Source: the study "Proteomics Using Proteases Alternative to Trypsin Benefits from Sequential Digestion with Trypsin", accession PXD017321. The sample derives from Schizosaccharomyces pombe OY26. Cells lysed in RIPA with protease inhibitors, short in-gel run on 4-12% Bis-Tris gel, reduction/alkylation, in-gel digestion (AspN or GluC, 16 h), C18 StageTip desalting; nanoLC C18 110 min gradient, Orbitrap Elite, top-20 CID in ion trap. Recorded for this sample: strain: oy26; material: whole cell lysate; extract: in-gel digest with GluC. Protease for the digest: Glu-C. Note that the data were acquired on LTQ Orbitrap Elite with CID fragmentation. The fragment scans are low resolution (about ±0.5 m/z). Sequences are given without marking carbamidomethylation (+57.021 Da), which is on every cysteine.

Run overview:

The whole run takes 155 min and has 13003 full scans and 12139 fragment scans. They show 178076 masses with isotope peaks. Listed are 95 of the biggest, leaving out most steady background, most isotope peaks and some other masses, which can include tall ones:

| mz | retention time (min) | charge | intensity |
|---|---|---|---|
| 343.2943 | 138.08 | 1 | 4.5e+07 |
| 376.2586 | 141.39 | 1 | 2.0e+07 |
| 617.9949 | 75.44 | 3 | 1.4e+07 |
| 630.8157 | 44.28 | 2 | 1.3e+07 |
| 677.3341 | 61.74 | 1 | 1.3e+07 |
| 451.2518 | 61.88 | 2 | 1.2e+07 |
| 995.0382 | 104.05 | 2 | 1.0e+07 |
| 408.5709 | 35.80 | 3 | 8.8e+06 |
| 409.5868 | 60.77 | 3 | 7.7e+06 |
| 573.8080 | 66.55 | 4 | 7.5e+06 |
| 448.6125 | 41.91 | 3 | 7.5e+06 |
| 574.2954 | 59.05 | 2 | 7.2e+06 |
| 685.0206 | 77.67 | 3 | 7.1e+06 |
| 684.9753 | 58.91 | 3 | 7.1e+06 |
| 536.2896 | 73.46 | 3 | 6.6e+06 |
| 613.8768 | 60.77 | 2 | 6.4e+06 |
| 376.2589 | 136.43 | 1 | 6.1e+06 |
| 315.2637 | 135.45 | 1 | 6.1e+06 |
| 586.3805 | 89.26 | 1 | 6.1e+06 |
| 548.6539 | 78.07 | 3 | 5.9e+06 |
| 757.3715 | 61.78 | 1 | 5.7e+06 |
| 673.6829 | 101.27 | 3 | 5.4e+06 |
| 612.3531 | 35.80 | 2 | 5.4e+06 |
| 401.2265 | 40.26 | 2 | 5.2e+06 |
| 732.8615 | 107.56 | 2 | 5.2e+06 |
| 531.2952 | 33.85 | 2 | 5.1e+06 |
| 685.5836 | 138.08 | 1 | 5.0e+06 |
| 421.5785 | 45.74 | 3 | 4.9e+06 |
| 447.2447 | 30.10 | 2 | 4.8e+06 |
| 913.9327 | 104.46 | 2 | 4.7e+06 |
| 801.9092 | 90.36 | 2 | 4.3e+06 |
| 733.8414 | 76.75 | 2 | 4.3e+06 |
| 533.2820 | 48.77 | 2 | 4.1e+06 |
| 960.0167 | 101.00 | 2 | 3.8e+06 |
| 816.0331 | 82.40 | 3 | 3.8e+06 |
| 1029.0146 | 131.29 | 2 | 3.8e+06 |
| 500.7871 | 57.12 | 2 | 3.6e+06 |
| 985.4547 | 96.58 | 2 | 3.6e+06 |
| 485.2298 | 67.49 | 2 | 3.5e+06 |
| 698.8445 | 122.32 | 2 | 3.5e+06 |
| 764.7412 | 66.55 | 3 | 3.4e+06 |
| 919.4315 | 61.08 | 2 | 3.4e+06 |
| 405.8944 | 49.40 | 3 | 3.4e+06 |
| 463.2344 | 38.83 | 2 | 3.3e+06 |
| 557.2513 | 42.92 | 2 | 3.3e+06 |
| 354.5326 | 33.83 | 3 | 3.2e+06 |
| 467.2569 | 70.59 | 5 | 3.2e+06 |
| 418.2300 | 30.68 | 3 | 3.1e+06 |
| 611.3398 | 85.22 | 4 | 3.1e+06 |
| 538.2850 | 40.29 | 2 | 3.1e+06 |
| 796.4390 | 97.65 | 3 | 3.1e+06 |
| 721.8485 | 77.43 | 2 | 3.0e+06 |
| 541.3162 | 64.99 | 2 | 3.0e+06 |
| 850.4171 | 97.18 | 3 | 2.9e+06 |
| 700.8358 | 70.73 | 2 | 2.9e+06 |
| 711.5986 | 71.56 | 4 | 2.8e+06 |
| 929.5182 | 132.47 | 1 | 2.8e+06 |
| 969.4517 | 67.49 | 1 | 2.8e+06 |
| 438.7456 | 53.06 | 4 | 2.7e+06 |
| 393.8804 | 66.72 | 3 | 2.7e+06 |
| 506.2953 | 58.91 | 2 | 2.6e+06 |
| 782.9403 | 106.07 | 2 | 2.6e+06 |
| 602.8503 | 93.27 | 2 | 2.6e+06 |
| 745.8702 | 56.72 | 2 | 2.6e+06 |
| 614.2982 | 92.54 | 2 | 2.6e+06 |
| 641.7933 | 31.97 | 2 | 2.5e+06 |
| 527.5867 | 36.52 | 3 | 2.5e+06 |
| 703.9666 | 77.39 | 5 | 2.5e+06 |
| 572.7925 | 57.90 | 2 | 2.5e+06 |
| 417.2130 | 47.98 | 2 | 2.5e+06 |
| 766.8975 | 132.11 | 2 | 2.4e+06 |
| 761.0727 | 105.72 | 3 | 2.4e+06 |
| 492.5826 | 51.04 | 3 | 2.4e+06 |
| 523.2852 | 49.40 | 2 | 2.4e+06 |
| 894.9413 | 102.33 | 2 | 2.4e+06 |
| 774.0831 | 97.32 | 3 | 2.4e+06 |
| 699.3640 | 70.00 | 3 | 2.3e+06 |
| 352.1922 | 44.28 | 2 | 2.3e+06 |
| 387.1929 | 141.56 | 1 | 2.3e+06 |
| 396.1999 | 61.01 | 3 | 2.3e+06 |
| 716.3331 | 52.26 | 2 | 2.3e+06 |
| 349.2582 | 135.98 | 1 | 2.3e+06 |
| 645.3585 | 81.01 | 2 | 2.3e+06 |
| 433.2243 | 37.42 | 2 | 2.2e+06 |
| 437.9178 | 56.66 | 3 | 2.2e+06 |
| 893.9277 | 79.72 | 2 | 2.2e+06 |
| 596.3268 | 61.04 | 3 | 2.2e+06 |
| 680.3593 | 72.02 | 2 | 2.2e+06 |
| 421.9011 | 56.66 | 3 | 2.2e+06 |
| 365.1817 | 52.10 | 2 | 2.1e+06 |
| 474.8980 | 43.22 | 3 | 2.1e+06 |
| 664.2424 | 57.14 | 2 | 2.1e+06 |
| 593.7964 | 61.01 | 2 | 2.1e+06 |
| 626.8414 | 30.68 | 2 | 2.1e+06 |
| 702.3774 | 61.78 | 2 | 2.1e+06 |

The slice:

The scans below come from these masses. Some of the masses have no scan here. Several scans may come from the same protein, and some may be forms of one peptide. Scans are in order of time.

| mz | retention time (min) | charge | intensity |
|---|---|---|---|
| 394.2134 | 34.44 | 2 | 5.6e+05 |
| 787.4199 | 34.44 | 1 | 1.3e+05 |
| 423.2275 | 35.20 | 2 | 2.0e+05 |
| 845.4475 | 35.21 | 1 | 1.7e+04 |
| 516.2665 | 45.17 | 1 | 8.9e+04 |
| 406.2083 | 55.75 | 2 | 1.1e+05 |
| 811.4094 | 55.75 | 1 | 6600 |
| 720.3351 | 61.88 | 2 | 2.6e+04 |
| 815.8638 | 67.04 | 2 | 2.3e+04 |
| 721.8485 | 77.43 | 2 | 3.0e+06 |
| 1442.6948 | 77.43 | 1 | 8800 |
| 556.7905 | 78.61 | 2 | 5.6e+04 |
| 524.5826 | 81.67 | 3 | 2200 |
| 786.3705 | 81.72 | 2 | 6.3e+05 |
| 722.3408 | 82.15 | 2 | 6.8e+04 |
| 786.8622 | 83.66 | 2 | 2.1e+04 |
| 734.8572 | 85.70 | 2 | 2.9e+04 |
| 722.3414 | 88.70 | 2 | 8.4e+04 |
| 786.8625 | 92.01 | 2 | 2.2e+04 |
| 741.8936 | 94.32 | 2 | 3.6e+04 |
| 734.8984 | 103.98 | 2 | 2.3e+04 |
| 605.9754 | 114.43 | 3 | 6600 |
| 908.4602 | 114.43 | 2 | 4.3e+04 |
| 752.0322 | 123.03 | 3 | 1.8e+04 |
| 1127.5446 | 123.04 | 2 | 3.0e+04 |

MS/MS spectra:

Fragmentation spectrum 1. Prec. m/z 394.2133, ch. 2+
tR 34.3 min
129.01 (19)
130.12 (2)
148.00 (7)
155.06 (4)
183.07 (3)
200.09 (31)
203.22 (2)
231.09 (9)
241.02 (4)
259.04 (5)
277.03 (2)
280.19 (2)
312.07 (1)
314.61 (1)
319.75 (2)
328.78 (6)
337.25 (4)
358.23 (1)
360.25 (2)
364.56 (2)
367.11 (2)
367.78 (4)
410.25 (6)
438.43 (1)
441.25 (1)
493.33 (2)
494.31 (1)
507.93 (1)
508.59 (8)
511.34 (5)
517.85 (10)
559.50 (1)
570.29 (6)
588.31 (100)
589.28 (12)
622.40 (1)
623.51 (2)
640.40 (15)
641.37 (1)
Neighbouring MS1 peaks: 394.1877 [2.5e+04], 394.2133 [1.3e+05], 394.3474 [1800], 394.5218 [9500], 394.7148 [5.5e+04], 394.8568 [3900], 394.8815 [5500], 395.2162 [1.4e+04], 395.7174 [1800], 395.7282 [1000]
Leading candidate: AKPITEE
Confidence in the match: 99%
Protein: Large ribosomal subunit protein eL13 (rpl13, O74175)
Peak identities:
* 148.00 = y1
* 588.31 = y5
* 200.09 = b2
* 410.25 = b4
* 511.34 = b5
* 640.40 = b6
* 259.04 = y2-18
* 360.25 = y3-18
* 570.29 = y5-18
* 183.07 = b2-17
* 589.28 = y5 iso1
* 641.37 = b6 iso1

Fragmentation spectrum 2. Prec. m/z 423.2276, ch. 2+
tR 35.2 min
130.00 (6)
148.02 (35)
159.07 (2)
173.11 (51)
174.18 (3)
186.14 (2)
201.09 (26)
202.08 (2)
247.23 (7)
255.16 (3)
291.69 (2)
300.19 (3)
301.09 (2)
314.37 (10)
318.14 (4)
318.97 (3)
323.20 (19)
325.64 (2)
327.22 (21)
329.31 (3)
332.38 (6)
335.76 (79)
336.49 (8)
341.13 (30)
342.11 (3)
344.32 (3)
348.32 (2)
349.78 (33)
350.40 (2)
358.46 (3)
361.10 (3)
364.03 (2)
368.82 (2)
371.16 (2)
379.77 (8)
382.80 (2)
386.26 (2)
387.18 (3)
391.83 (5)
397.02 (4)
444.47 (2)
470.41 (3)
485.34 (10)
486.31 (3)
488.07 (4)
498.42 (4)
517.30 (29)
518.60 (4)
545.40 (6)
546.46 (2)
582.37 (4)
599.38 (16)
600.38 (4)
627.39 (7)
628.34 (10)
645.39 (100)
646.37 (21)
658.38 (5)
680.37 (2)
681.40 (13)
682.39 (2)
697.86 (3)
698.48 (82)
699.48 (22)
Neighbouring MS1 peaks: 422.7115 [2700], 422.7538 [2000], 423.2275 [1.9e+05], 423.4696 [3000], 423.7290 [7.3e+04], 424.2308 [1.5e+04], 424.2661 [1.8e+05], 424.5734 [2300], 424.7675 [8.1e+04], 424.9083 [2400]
Leading candidate: SLQRNVE
Confidence in the match: 95%
Protein: Large ribosomal subunit protein eL13 (rpl13, O74175)
Peak identities:
* 148.02 = y1
* 247.23 = y2
* 517.30 = y4
* 645.39 = y5
* 323.20 = y5^2+
* 201.09 = b2
* 329.31 = b3
* 485.34 = b4
* 599.38 = b5
* 698.48 = b6
* 349.78 = b6^2+
* 627.39 = y5-18
* 628.34 = y5-17
* 314.37 = y5-18^2+
* 582.37 = b5-17
* 680.37 = b6-18
* 681.40 = b6-17
* 173.11 = a2
* 486.31 = b4 iso1
* 600.38 = b5 iso1
* 646.37 = y5 iso1
* 682.39 = b6-17 iso1
* 699.48 = b6 iso1

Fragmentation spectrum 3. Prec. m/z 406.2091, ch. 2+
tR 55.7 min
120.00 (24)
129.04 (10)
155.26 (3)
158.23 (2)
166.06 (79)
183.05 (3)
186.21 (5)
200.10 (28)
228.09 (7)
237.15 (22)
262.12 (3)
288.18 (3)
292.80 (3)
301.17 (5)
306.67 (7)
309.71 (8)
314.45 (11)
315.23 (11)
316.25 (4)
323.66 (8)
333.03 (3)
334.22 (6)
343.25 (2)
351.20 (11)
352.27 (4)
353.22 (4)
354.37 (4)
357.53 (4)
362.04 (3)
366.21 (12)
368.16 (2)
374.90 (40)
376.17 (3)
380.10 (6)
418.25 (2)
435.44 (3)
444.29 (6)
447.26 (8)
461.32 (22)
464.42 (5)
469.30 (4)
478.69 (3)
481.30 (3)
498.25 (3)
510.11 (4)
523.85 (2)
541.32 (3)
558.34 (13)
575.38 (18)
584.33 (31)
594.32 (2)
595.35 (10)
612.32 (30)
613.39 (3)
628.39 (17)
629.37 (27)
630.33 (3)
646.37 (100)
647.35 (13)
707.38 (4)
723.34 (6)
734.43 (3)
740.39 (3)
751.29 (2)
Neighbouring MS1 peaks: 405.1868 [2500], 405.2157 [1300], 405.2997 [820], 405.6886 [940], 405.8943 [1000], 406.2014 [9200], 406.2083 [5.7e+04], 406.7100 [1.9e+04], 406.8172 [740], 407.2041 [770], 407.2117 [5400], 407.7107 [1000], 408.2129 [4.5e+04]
Leading candidate: AKNFNAF
Confidence in the match: 99%
Protein: Large ribosomal subunit protein eL13 (rpl13, O74175)
Peak identities:
* 166.06 = y1
* 237.15 = y2
* 351.20 = y3
* 498.25 = y4
* 612.32 = y5
* 740.39 = y6
* 200.10 = b2
* 461.32 = b4
* 575.38 = b5
* 646.37 = b6
* 334.22 = y3-17
* 481.30 = y4-17
* 594.32 = y5-18
* 595.35 = y5-17
* 723.34 = y6-17
* 183.05 = b2-17
* 444.29 = b4-17
* 558.34 = b5-17
* 628.39 = b6-18
* 629.37 = b6-17
* 120.00 = imm(F)
* 613.39 = y5 iso1
* 630.33 = b6-17 iso1
* 647.35 = b6 iso1

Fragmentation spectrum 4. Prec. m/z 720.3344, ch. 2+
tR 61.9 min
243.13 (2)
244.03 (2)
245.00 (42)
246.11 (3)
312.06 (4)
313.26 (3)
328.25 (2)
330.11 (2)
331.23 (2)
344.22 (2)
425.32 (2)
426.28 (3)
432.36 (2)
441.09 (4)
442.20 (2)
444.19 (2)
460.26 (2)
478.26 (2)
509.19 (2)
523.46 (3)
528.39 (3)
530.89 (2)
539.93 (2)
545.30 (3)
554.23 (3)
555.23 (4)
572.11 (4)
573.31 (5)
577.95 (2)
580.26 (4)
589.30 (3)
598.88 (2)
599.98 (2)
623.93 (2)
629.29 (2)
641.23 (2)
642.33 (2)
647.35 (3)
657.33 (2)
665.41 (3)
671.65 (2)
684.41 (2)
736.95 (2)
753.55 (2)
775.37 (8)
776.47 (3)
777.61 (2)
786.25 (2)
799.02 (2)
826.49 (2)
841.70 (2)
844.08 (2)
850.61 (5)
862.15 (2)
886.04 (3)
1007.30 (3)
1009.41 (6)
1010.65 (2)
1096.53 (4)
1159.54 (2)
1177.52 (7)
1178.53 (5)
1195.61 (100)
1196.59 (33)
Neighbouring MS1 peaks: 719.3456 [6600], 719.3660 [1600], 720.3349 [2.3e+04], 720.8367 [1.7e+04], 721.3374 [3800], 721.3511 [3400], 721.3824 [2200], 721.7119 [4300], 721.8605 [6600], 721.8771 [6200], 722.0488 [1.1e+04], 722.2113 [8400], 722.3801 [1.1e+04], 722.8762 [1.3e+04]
Leading candidate: STDKSQQSFSVPE
Confidence in the match: 99%
Protein: Nuclear polyadenylated RNA-binding protein nab2 (nab2, O13713)
Peak identities:
* 245.00 = y2
* 344.22 = y3
* 665.41 = y6
* 775.37 = b7
* 1009.41 = b9
* 1096.53 = b10
* 1195.61 = b11
* 1177.52 = b11-18
* 1196.59 = b11 iso1

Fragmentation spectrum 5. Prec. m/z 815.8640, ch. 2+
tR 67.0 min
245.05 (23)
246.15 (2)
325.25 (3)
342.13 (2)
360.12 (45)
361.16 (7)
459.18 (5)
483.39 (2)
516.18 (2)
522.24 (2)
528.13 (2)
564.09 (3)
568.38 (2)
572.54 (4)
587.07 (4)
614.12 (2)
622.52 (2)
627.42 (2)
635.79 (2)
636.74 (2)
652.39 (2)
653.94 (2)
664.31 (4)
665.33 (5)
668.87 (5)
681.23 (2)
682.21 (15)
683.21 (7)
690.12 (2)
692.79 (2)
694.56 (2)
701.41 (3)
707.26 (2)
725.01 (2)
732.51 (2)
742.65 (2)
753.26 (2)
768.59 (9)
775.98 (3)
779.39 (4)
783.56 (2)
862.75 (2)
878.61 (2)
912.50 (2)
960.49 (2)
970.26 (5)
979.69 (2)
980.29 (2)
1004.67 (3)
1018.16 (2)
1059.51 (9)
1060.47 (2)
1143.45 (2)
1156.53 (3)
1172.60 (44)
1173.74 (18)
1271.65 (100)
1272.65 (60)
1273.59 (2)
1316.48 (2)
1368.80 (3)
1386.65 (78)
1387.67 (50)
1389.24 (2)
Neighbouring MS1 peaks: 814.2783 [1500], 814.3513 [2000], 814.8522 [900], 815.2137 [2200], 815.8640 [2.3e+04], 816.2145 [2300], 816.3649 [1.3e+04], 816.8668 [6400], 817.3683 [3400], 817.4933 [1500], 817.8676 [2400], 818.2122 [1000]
Leading candidate: GSVACSTCHVIVDPE
Confidence in the match: 99%
Protein: Heme A synthase-mitochondrial ferredoxin fusion protein (etp1, Q10361)
Peak identities:
* 245.05 = y2
* 360.12 = y3
* 459.18 = y4
* 1156.53 = y10
* 1316.48 = y11
* 1387.67 = y12
* 960.49 = b9
* 1059.51 = b10
* 1172.60 = b11
* 1271.65 = b12
* 1386.65 = b13
* 342.13 = y3-18
* 361.16 = y3 iso1
* 1060.47 = b10 iso1
* 1173.74 = b11 iso1
* 1272.65 = b12 iso1

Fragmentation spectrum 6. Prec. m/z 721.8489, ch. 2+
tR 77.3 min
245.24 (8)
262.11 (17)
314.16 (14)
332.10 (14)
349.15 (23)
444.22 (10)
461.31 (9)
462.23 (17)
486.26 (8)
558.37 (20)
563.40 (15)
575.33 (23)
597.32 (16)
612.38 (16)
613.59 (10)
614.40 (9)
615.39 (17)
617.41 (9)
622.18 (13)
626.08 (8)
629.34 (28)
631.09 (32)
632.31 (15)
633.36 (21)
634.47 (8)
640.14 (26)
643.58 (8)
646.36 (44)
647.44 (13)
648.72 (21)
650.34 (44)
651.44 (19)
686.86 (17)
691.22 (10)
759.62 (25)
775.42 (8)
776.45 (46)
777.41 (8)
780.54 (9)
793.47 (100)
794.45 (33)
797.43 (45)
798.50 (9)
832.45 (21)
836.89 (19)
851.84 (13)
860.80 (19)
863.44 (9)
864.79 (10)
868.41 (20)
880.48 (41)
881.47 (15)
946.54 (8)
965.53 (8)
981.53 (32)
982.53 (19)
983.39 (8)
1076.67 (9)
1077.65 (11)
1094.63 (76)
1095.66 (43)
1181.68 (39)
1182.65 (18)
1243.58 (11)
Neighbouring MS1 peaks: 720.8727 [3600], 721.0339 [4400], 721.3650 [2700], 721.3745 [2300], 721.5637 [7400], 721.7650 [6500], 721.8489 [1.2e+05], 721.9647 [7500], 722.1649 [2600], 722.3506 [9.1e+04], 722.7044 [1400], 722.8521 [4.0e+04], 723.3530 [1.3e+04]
Compared with scan 3, this peptide measures about 631.28 Da heavier. Shared peaks include scan 3's b4, b5 and b6. Shifted by that mass: scan 3's y1 to 797.43 (y7 here), y2 to 868.41 (y8 here), y3 to 982.53 (y9 here), y5 to 1243.58 (y11 here).
Leading candidate: AKNFNAFSTLSNE
Confidence in the match: 99%
Protein: Large ribosomal subunit protein eL13 (rpl13, O74175)
Peak identities:
* 262.11 = y2
* 349.15 = y3
* 462.23 = y4
* 563.40 = y5
* 650.34 = y6
* 797.43 = y7
* 868.41 = y8
* 982.53 = y9
* 1243.58 = y11
* 314.16 = b3
* 461.31 = b4
* 575.33 = b5
* 646.36 = b6
* 793.47 = b7
* 880.48 = b8
* 981.53 = b9
* 1094.63 = b10
* 1181.68 = b11
* 245.24 = y2-17
* 633.36 = y6-17
* 558.37 = b5-17
* 629.34 = b6-17
* 775.42 = b7-18
* 776.45 = b7-17
* 863.44 = b8-17
* 1076.67 = b10-18
* 1077.65 = b10-17
* 444.22 = y4-18 or b4-17
* 634.47 = y6-17 iso1
* 647.44 = b6 iso1
* 651.44 = y6 iso1
* 777.41 = b7-17 iso1
* 794.45 = b7 iso1
* 798.50 = y7 iso1
* 881.47 = b8 iso1
* 983.39 = y9 iso1
* 1095.66 = b10 iso1
* 1182.65 = b11 iso1

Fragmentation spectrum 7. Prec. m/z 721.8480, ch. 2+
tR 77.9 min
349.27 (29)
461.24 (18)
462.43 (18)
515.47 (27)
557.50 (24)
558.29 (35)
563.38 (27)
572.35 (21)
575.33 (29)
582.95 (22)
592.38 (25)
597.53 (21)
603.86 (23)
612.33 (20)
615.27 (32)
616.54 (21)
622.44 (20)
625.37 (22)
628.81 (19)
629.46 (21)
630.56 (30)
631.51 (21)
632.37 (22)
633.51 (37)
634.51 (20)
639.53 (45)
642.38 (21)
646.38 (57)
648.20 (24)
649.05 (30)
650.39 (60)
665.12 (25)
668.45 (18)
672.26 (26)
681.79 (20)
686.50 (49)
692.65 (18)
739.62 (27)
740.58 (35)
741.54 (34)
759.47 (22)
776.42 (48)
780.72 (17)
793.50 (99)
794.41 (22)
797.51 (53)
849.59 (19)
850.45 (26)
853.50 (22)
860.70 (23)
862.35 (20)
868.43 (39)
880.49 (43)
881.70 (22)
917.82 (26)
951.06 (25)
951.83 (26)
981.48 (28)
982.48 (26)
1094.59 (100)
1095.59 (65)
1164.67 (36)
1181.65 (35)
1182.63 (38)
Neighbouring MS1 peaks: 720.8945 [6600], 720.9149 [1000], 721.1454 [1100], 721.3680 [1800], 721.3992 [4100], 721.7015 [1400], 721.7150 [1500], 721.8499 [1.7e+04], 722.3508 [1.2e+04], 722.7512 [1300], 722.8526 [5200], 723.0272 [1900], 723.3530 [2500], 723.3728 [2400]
The same precursor as scan 6. The peaks in common include scan 6's b10, b11, y3, y5, y6, y7, y8 and y9.
Leading candidate: AKNFNAFSTLSNE
Confidence in the match: 99%
Protein: Large ribosomal subunit protein eL13 (rpl13, O74175)
Peak identities:
* 349.27 = y3
* 563.38 = y5
* 650.39 = y6
* 797.51 = y7
* 868.43 = y8
* 982.48 = y9
* 686.50 = y12^2+
* 461.24 = b4
* 575.33 = b5
* 646.38 = b6
* 793.50 = b7
* 880.49 = b8
* 981.48 = b9
* 1094.59 = b10
* 1181.65 = b11
* 632.37 = y6-18
* 850.45 = y8-18
* 558.29 = b5-17
* 776.42 = b7-17
* 794.41 = b7 iso1
* 1095.59 = b10 iso1

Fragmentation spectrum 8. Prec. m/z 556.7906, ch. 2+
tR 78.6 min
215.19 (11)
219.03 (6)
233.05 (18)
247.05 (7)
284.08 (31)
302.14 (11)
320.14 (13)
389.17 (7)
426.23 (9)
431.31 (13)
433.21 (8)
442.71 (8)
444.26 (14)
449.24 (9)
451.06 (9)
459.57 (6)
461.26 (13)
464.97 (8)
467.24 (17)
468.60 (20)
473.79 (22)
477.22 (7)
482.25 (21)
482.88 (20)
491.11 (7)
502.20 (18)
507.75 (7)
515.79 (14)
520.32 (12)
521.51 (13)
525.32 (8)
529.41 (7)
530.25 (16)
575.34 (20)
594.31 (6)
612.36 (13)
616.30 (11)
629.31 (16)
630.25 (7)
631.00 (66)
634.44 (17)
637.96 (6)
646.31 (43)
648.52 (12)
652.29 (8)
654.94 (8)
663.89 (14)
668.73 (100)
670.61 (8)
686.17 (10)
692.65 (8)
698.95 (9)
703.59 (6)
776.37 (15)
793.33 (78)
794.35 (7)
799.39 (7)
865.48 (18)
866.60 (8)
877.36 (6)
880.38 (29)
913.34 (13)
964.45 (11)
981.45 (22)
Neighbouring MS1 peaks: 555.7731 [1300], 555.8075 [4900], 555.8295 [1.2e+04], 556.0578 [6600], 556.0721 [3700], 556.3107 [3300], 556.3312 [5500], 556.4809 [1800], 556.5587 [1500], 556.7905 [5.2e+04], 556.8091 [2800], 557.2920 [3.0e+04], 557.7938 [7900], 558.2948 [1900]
Relative to scan 3, this peptide measures about 301.16 Da heavier. The peaks in common include that scan's b4, b5 and b6. Moved by the same mass: scan 3's y1 to 467.24 (y4 here), y3 to 652.29 (y6 here), y4 to 799.39 (y7 here), y5 to 913.34 (y8 here).
Leading candidate: AKNFNAFSTL
Confidence in the match: 99%
Protein: Large ribosomal subunit protein eL13 (rpl13, O74175)
Peak identities:
* 233.05 = y2
* 320.14 = y3
* 467.24 = y4
* 652.29 = y6
* 799.39 = y7
* 913.34 = y8
* 521.51 = y9^2+
* 461.26 = b4
* 575.34 = b5
* 646.31 = b6
* 793.33 = b7
* 880.38 = b8
* 981.45 = b9
* 302.14 = y3-18
* 449.24 = y4-18
* 444.26 = b4-17
* 629.31 = b6-17
* 776.37 = b7-17
* 964.45 = b9-17
* 433.21 = a4
* 630.25 = b6-17 iso1
* 794.35 = b7 iso1

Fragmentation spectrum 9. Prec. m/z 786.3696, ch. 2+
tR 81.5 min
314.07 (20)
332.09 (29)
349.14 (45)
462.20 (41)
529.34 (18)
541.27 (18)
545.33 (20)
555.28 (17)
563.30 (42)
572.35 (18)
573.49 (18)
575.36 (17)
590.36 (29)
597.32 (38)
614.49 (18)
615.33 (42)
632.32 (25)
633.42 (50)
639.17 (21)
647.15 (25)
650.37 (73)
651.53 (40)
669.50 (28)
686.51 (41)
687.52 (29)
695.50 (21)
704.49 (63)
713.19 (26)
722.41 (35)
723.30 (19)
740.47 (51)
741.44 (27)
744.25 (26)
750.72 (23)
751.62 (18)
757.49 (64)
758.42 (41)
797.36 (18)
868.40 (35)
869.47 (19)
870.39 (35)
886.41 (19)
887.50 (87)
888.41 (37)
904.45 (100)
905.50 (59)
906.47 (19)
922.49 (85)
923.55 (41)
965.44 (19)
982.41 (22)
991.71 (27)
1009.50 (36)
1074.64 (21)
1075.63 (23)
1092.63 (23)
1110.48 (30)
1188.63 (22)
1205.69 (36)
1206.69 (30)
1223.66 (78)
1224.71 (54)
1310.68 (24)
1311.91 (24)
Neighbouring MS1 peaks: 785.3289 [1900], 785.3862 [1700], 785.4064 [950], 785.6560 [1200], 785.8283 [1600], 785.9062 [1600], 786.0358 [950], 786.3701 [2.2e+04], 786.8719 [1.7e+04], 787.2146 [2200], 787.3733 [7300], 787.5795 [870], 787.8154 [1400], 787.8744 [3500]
Against scan 6, the neutral mass is about 129.04 Da heavier. Recurring here: that scan's y3, y4, y5, y6, y7, y8 and y9. Shifted by that mass: that scan's b4 to 590.36 (b5 here), b5 to 704.49 (b6 here), b7 to 922.49 (b8 here), b8 to 1009.50 (b9 here), b9 to 1110.48 (b10 here).
Leading candidate: EAKNFNAFSTLSNE
Confidence in the match: 99%
Protein: Large ribosomal subunit protein eL13 (rpl13, O74175)
Peak identities:
* 349.14 = y3
* 462.20 = y4
* 563.30 = y5
* 650.37 = y6
* 797.36 = y7
* 868.40 = y8
* 982.41 = y9
* 686.51 = y12^2+
* 590.36 = b5
* 704.49 = b6
* 922.49 = b8
* 1009.50 = b9
* 1110.48 = b10
* 1223.66 = b11
* 1310.68 = b12
* 332.09 = y3-17
* 545.33 = y5-18
* 632.32 = y6-18
* 965.44 = y9-17
* 572.35 = b5-18
* 904.45 = b8-18
* 1092.63 = b10-18
* 651.53 = y6 iso1
* 869.47 = y8 iso1
* 905.50 = b8-18 iso1
* 923.55 = b8 iso1
* 1224.71 = b11 iso1

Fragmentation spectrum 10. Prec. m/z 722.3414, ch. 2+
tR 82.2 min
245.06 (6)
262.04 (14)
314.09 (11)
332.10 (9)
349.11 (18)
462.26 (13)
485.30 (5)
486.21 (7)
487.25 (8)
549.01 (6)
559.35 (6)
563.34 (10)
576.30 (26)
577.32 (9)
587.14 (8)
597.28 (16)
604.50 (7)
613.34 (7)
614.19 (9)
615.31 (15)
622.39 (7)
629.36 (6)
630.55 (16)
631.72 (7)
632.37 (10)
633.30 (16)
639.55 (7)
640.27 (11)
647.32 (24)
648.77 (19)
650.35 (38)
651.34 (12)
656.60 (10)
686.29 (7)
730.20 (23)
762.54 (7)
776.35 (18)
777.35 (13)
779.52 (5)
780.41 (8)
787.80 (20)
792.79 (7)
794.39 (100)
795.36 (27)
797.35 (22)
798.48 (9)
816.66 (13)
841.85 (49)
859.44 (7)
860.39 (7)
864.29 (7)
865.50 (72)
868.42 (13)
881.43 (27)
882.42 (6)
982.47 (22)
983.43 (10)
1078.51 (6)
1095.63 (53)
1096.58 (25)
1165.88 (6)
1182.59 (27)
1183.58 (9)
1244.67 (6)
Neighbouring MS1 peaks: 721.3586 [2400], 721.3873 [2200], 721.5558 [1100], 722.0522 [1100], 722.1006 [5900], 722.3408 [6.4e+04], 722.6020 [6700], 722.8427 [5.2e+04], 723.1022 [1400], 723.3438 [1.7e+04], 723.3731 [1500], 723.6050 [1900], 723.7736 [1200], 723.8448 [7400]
Against scan 6, the neutral mass is about 0.99 Da heavier. Recurring here: that scan's b3, y2, y3, y4, y5, y6, y7 and y8.
Leading candidate: AKNFN(deam)AFSTLSNE
Confidence in the match: 90%
Protein: Large ribosomal subunit protein eL13 (rpl13, O74175)
Peak identities:
* 262.04 = y2
* 349.11 = y3
* 462.26 = y4
* 563.34 = y5
* 650.35 = y6
* 797.35 = y7
* 868.42 = y8
* 983.43 = y9
* 1244.67 = y11
* 314.09 = b3
* 576.30 = b5
* 647.32 = b6
* 794.39 = b7
* 881.43 = b8
* 982.47 = b9
* 1095.63 = b10
* 1182.59 = b11
* 245.06 = y2-17
* 332.10 = y3-17
* 633.30 = y6-17
* 780.41 = y7-17
* 559.35 = b5-17
* 629.36 = b6-18
* 776.35 = b7-18
* 1078.51 = b10-17
* 577.32 = b5 iso1
* 651.34 = y6 iso1
* 795.36 = b7 iso1
* 798.48 = y7 iso1
* 882.42 = b8 iso1
* 1096.58 = b10 iso1
* 1183.58 = b11 iso1

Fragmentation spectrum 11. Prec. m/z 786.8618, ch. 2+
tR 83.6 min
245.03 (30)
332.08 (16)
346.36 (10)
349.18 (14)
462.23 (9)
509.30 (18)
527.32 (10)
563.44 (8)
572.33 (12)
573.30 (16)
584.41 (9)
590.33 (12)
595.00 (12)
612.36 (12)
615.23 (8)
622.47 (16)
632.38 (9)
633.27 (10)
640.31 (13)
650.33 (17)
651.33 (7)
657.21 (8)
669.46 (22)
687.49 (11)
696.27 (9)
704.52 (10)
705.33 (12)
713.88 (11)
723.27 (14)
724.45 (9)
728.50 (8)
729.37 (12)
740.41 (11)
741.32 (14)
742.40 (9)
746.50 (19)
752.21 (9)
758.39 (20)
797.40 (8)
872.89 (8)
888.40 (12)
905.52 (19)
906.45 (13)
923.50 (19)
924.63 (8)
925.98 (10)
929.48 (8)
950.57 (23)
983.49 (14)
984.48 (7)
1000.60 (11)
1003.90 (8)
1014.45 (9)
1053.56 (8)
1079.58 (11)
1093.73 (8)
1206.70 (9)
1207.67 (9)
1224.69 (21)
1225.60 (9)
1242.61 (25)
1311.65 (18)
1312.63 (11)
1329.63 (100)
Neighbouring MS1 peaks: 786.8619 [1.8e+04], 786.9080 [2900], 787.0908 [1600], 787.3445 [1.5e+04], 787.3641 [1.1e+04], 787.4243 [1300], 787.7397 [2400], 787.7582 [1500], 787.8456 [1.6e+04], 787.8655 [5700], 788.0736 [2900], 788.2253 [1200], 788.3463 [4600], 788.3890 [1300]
Against scan 9, this peptide measures about 0.98 Da heavier. Recurring here: scan 9's b5, y3, y4, y5, y6 and y7.
Leading candidate: EAKNFN(deam)AFSTLSNE
Confidence in the match: 95%
Protein: Large ribosomal subunit protein eL13 (rpl13, O74175)
Peak identities:
* 349.18 = y3
* 462.23 = y4
* 563.44 = y5
* 650.33 = y6
* 797.40 = y7
* 983.49 = y9
* 590.33 = b5
* 705.33 = b6
* 923.50 = b8
* 1224.69 = b11
* 1311.65 = b12
* 245.03 = y2-17
* 632.38 = y6-18
* 633.27 = y6-17
* 572.33 = b5-18
* 573.30 = b5-17
* 758.39 = b7-18
* 905.52 = b8-18
* 1206.70 = b11-18
* 651.33 = y6 iso1
* 924.63 = b8 iso1
* 984.48 = y9 iso1
* 1207.67 = b11-18 iso1
* 1225.60 = b11 iso1
* 1312.63 = b12 iso1

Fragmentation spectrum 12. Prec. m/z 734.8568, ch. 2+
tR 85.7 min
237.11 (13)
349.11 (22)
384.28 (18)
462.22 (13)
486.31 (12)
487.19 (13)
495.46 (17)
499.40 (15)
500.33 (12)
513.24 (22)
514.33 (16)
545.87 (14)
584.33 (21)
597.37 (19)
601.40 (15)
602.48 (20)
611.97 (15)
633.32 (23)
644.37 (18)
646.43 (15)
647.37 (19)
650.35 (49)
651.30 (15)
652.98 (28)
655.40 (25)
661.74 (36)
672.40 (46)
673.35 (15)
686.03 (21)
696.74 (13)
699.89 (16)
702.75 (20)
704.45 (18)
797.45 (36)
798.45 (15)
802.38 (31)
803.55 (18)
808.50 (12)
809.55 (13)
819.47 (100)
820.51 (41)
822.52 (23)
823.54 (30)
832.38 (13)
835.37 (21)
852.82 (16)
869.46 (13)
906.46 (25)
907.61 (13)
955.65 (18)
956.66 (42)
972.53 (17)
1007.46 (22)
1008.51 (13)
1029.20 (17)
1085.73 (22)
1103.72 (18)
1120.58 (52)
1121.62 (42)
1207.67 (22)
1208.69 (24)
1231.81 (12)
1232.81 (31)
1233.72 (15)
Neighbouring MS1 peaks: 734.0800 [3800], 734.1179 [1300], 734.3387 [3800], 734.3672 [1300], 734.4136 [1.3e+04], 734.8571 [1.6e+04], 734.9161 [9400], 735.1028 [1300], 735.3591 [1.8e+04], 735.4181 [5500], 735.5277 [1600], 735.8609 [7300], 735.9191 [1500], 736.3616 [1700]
Compared with scan 6, the neutral mass is about 26.02 Da heavier. Recurring here: that scan's y3, y4, y6 and y7. Moved by the same mass: scan 6's b4 to 487.19, b5 to 601.40, b6 to 672.40, b7 to 819.47, b8 to 906.46.
Leading candidate: (+26)-AKNFNAFSTLSNE
Confidence in the match: 80%
Protein: Large ribosomal subunit protein eL13 (rpl13, O74175), if the peptide is right
Peak identities:
* 349.11 = y3
* 462.22 = y4
* 650.35 = y6
* 797.45 = y7
* 487.19 = b4
* 601.40 = b5
* 672.40 = b6
* 819.47 = b7
* 906.46 = b8
* 1007.46 = b9
* 1120.58 = b10
* 1207.67 = b11
* 633.32 = y6-17
* 584.33 = b5-17
* 655.40 = b6-17
* 802.38 = b7-17
* 644.37 = a6
* 651.30 = y6 iso1
* 673.35 = b6 iso1
* 798.45 = y7 iso1
* 803.55 = b7-17 iso1
* 820.51 = b7 iso1
* 907.61 = b8 iso1
* 1008.51 = b9 iso1
* 1121.62 = b10 iso1

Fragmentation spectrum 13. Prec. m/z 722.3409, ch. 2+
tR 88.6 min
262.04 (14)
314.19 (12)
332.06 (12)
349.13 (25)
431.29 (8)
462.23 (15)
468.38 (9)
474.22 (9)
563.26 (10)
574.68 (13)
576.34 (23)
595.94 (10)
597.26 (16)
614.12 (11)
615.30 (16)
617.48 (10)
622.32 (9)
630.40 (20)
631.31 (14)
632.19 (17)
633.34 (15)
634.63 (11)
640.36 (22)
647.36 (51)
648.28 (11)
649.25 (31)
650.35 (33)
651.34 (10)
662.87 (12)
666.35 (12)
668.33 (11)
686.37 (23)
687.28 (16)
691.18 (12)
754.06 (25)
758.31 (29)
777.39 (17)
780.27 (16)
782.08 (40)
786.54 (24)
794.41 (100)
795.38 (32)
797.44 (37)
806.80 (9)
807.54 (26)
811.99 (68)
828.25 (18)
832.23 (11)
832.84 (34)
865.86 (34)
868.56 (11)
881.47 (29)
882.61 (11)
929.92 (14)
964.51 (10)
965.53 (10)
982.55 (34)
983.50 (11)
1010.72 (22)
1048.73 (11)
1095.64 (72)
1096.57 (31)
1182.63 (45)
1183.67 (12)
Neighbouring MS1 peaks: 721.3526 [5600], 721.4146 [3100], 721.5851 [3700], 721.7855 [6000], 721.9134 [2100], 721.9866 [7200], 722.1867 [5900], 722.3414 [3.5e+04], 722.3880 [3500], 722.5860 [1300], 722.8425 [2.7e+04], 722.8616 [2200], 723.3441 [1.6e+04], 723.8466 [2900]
Same precursor as scan 10, but 6 min later. Recurring here: scan 10's y2, y3, y4, y5, y6, y7, y8 and y9.
Leading candidate: AKNFN(deam)AFSTLSNE
Confidence in the match: 95%
Protein: Large ribosomal subunit protein eL13 (rpl13, O74175)
Peak identities:
* 262.04 = y2
* 349.13 = y3
* 462.23 = y4
* 563.26 = y5
* 650.35 = y6
* 797.44 = y7
* 868.56 = y8
* 983.50 = y9
* 314.19 = b3
* 576.34 = b5
* 647.36 = b6
* 794.41 = b7
* 881.47 = b8
* 982.55 = b9
* 1095.64 = b10
* 1182.63 = b11
* 630.40 = b6-17
* 777.39 = b7-17
* 964.51 = b9-18
* 965.53 = b9-17
* 648.28 = b6 iso1
* 651.34 = y6 iso1
* 795.38 = b7 iso1
* 882.61 = b8 iso1
* 1096.57 = b10 iso1
* 1183.67 = b11 iso1

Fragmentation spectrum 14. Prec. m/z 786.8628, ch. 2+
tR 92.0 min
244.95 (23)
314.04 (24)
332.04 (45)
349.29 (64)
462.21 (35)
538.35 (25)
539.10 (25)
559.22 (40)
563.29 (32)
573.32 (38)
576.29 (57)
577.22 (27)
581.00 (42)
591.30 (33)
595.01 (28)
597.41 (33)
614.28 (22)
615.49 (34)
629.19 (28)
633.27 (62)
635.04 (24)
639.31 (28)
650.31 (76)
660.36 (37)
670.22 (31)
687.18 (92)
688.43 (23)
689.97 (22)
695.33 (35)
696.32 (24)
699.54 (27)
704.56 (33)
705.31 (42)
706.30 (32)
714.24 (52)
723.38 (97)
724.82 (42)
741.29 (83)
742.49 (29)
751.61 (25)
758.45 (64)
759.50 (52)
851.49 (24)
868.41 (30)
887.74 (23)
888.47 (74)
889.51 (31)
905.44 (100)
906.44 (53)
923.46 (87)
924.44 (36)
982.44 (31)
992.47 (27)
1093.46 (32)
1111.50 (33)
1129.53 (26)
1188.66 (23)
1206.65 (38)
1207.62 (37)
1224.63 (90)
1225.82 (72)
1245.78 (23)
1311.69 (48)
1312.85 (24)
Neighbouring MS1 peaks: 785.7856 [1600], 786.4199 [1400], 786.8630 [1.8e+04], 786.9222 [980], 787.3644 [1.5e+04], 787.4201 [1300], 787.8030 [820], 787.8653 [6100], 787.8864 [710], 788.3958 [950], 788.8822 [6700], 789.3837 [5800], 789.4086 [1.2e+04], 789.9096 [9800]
Same precursor as scan 11, but 8 min later. A modification may sit on another residue here, which would move the fragments between the two sites. The peaks in common include scan 11's b6, b8, b11, b12, y3, y4, y5 and y6.
Leading candidate: EAKN(deam)FNAFSTLSNE
Confidence in the match: 65%
Protein: Large ribosomal subunit protein eL13 (rpl13, O74175), if the peptide is right
Peak identities:
* 349.29 = y3
* 462.21 = y4
* 563.29 = y5
* 650.31 = y6
* 868.41 = y8
* 982.44 = y9
* 1129.53 = y10
* 591.30 = b5
* 705.31 = b6
* 923.46 = b8
* 1111.50 = b10
* 1224.63 = b11
* 1311.69 = b12
* 851.49 = y8-17
* 573.32 = b5-18
* 905.44 = b8-18
* 992.47 = b9-18
* 1206.65 = b11-18
* 906.44 = b8-18 iso1
* 924.44 = b8 iso1
* 1225.82 = b11 iso1
* 1312.85 = b12 iso1

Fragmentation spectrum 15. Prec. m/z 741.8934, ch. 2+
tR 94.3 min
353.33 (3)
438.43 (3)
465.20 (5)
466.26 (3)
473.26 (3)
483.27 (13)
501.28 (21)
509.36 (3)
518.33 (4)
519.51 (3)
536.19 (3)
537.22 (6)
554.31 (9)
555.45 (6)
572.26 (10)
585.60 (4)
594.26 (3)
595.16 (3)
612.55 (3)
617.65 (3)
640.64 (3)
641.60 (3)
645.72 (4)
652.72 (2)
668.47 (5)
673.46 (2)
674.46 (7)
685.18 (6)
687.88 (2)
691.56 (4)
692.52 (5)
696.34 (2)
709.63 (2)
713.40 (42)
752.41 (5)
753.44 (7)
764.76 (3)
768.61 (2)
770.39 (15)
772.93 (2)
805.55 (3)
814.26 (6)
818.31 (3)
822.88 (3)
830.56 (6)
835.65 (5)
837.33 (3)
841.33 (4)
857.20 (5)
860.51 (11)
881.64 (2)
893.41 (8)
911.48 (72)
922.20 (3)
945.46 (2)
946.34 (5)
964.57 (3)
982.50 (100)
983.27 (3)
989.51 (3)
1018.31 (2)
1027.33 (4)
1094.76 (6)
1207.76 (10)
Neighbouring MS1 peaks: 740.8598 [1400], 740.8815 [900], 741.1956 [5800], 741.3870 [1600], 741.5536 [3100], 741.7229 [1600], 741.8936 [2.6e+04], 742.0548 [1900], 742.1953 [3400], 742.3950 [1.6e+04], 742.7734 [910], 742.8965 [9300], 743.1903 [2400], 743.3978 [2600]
Leading candidate: LSNSVAPTPGGILQE
Confidence in the match: 90%
Protein: Heme A synthase-mitochondrial ferredoxin fusion protein (etp1, Q10361)
Peak identities:
* 713.40 = y7
* 911.48 = y9
* 982.50 = y10
* 501.28 = b5
* 572.26 = b6
* 770.39 = b8
* 1207.76 = b13
* 696.34 = y7-17
* 893.41 = y9-18
* 483.27 = b5-18
* 554.31 = b6-18
* 752.41 = b8-18
* 753.44 = b8-17
* 473.26 = a5

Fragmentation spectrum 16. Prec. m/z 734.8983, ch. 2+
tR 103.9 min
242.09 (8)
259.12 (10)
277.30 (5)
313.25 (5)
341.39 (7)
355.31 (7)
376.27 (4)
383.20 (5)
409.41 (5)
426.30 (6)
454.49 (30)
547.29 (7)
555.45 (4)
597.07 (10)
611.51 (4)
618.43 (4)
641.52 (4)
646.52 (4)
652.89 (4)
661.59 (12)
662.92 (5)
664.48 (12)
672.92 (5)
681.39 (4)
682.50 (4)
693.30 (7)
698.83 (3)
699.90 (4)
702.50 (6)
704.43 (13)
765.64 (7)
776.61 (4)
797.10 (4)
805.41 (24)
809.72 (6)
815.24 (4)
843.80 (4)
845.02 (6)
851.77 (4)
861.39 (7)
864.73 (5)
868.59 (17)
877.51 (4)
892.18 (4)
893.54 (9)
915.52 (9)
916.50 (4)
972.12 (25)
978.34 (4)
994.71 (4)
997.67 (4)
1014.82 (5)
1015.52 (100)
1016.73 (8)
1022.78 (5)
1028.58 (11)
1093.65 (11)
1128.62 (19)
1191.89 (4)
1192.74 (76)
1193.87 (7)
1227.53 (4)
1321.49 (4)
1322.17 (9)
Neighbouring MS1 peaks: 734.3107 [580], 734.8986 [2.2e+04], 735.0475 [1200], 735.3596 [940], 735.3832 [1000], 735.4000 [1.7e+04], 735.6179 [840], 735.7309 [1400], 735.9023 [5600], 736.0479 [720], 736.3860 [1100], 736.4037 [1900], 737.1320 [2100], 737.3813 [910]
Leading candidate: VAAVLPITQEAVEE
Confidence in the match: 99%
Protein: Large ribosomal subunit protein eL13 (rpl13, O74175)
Peak identities:
* 277.30 = y2
* 376.27 = y3
* 704.43 = y6
* 805.41 = y7
* 1015.52 = y9
* 1128.62 = y10
* 242.09 = b3
* 341.39 = b4
* 454.49 = b5
* 664.48 = b7
* 765.64 = b8
* 893.54 = b9
* 1093.65 = b11
* 1192.74 = b12
* 259.12 = y2-18
* 646.52 = b7-18
* 313.25 = a4
* 426.30 = a5
* 1193.87 = b12 iso1

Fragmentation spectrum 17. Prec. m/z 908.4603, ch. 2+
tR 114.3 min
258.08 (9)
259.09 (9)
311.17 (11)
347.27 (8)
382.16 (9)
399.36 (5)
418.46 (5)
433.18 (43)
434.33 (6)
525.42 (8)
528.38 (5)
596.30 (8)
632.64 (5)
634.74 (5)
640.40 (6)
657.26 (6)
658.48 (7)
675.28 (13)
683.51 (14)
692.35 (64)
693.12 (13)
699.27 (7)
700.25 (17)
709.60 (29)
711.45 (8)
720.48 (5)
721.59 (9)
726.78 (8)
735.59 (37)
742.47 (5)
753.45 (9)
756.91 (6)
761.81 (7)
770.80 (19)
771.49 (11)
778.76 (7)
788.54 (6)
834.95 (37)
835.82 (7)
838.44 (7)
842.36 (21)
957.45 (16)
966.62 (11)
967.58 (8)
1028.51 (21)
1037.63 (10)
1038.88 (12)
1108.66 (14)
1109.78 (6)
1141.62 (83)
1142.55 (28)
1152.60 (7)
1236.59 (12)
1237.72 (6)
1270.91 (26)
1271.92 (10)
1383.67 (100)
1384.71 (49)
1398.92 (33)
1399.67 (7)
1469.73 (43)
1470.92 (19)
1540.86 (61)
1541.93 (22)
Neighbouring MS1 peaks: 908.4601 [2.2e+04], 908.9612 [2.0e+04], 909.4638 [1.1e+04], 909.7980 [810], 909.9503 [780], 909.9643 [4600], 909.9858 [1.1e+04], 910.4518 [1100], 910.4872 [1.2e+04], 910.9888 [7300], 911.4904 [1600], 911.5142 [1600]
Leading candidate: FGLDPKLADAIEQAAQE
Confidence in the match: 99%
Protein: Fumarate hydratase, mitochondrial (fum1, O94552)
Peak identities:
* 347.27 = y3
* 675.28 = y6
* 788.54 = y7
* 1383.67 = y13
* 692.35 = y13^2+
* 433.18 = b4
* 658.48 = b6
* 771.49 = b7
* 957.45 = b9
* 1028.51 = b10
* 1141.62 = b11
* 1469.73 = b14
* 735.59 = b14^2+
* 1540.86 = b15
* 258.08 = y2-18
* 259.09 = y2-17
* 657.26 = y6-18
* 683.51 = y13-18^2+
* 640.40 = b6-18
* 753.45 = b7-18
* 834.95 = y16^2+ or b16^2+
* 842.36 = b8 or y8-17
* 434.33 = b4 iso1
* 1142.55 = b11 iso1
* 1384.71 = y13 iso1
* 1470.92 = b14 iso1
* 1541.93 = b15 iso1

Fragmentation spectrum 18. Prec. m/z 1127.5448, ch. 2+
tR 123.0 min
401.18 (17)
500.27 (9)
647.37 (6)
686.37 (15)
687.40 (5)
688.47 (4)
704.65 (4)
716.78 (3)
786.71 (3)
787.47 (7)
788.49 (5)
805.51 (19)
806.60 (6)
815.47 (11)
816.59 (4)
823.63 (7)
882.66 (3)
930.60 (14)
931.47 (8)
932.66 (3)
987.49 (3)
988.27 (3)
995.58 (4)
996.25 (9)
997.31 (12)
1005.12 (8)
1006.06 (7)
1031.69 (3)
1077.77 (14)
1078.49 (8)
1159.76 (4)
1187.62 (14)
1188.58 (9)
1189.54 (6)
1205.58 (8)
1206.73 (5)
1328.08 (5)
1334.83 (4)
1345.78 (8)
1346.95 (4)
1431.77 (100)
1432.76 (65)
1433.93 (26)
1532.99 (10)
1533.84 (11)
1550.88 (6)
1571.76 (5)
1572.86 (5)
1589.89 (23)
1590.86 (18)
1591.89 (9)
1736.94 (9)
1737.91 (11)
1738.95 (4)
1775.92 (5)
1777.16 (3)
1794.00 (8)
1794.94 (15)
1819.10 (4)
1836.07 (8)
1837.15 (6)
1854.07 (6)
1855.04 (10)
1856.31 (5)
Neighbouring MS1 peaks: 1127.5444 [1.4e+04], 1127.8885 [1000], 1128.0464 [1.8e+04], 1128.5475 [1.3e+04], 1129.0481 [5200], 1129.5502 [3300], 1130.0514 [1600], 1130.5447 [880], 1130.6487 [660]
Leading candidate: FVTLGFGTPEQFDEWVRPE
Confidence in the match: 99%
Protein: Fumarate hydratase, mitochondrial (fum1, O94552)
Peak identities:
* 401.18 = y3
* 686.37 = y5
* 815.47 = y6
* 930.60 = y7
* 1077.77 = y8
* 1205.58 = y9
* 1334.83 = y10
* 1431.77 = y11
* 1532.99 = y12
* 1589.89 = y13
* 1736.94 = y14
* 1794.00 = y15
* 823.63 = b8
* 1854.07 = b16
* 1187.62 = y9-18
* 1571.76 = y13-18
* 1775.92 = y15-18
* 647.37 = b6-18
* 704.65 = b7-18
* 805.51 = b8-18
* 1031.69 = b10-18
* 1159.76 = b11-18
* 1550.88 = b14-18
* 1737.91 = b15-17
* 1836.07 = b16-18
* 500.27 = y4 or b5-18
* 687.40 = y5 iso1
* 806.60 = b8-18 iso1
* 816.59 = y6 iso1
* 931.47 = y7 iso1
* 1188.58 = y9-18 iso1
* 1206.73 = y9 iso1
* 1432.76 = y11 iso1
* 1533.84 = y12 iso1
* 1590.86 = y13 iso1
* 1738.95 = b15-17 iso1
* 1837.15 = b16-18 iso1

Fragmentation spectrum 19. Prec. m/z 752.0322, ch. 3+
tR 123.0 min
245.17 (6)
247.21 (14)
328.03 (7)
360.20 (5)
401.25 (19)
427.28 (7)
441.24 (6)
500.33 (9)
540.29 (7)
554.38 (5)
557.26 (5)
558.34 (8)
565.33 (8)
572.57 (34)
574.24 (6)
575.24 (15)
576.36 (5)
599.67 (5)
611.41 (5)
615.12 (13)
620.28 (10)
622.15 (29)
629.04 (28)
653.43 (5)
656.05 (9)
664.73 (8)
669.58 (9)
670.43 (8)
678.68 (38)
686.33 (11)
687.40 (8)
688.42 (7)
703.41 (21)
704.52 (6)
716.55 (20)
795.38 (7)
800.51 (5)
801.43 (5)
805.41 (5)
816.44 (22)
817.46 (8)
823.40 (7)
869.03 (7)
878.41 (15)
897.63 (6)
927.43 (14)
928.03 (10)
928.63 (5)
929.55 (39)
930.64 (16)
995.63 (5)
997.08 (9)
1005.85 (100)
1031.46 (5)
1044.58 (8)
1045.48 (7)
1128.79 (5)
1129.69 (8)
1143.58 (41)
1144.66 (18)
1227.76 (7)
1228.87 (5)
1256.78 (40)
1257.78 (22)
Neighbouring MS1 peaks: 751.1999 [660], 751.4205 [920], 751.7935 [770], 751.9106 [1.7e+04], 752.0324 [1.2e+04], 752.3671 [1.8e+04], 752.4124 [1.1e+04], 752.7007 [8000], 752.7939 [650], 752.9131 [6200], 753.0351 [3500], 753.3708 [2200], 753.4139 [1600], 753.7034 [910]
The same neutral mass as scan 18, at another charge and at about the same time. Recurring here: that scan's b8, y3 and y5.
Leading candidate: FVTLGFGTPEQFDEWVRPE
Confidence in the match: 99%
Protein: Fumarate hydratase, mitochondrial (fum1, O94552)
Peak identities:
* 245.17 = y2
* 401.25 = y3
* 500.33 = y4
* 686.33 = y5
* 716.55 = y11^2+
* 897.63 = y15^2+
* 247.21 = b2
* 823.40 = b8
* 927.43 = b16^2+
* 1005.85 = b17^2+
* 995.63 = y17-18^2+
* 805.41 = b8-18

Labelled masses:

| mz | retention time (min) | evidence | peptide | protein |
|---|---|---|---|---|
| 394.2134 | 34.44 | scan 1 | AKPITEE | rpl13 |
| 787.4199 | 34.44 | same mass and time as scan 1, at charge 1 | AKPITEE | rpl13 |
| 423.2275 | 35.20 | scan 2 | SLQRNVE | rpl13 |
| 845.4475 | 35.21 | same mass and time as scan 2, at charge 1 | SLQRNVE | rpl13 |
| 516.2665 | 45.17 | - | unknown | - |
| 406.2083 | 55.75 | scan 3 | AKNFNAF | rpl13 |
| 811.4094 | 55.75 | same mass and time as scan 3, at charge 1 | AKNFNAF | rpl13 |
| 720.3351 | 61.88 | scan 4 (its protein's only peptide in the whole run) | STDKSQQSFSVPE | nab2 (rests on one peptide) |
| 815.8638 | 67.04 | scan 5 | GSVACSTCHVIVDPE | etp1 |
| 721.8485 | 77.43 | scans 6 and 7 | AKNFNAFSTLSNE | rpl13 |
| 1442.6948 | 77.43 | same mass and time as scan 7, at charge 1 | AKNFNAFSTLSNE | rpl13 |
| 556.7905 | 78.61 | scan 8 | AKNFNAFSTL | rpl13 |
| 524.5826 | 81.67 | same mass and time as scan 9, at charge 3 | EAKNFNAFSTLSNE | rpl13 |
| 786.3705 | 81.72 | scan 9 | EAKNFNAFSTLSNE | rpl13 |
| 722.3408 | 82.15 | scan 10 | AKNFN(deam)AFSTLSNE | rpl13 |
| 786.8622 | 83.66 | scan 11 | EAKNFN(deam)AFSTLSNE | rpl13 |
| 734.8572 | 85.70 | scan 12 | (+26)-AKNFNAFSTLSNE (uncertain) | rpl13, if the peptide is right |
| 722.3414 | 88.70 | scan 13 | AKNFN(deam)AFSTLSNE | rpl13 |
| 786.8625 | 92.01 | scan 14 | EAKN(deam)FNAFSTLSNE (uncertain) | rpl13, if the peptide is right |
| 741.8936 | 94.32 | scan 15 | LSNSVAPTPGGILQE | etp1 |
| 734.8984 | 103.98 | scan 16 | VAAVLPITQEAVEE | rpl13 |
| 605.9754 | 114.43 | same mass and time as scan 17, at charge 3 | FGLDPKLADAIEQAAQE | fum1 |
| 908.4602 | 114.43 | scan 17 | FGLDPKLADAIEQAAQE | fum1 |
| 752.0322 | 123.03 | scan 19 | FVTLGFGTPEQFDEWVRPE | fum1 |
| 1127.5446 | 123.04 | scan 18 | FVTLGFGTPEQFDEWVRPE | fum1 |

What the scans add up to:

- Scans 1, 2, 3, 6, 7, 8, 9, 10, 11, 13 and 16: 7 peptides of Large ribosomal subunit protein eL13 (rpl13, O74175). These scans cover residues 108-114 and 149-182 of its 208 residues. Scans 12 and 14 may belong here too.
- Scans 5 and 15: 2 peptides of Heme A synthase-mitochondrial ferredoxin fusion protein (etp1, Q10361). These scans cover residues 75-89 and 543-557 of its 616 residues.
- Scans 17, 18 and 19: 2 peptides of Fumarate hydratase, mitochondrial (fum1, O94552). These scans cover residues 118-134 and 494-512 of its 520 residues.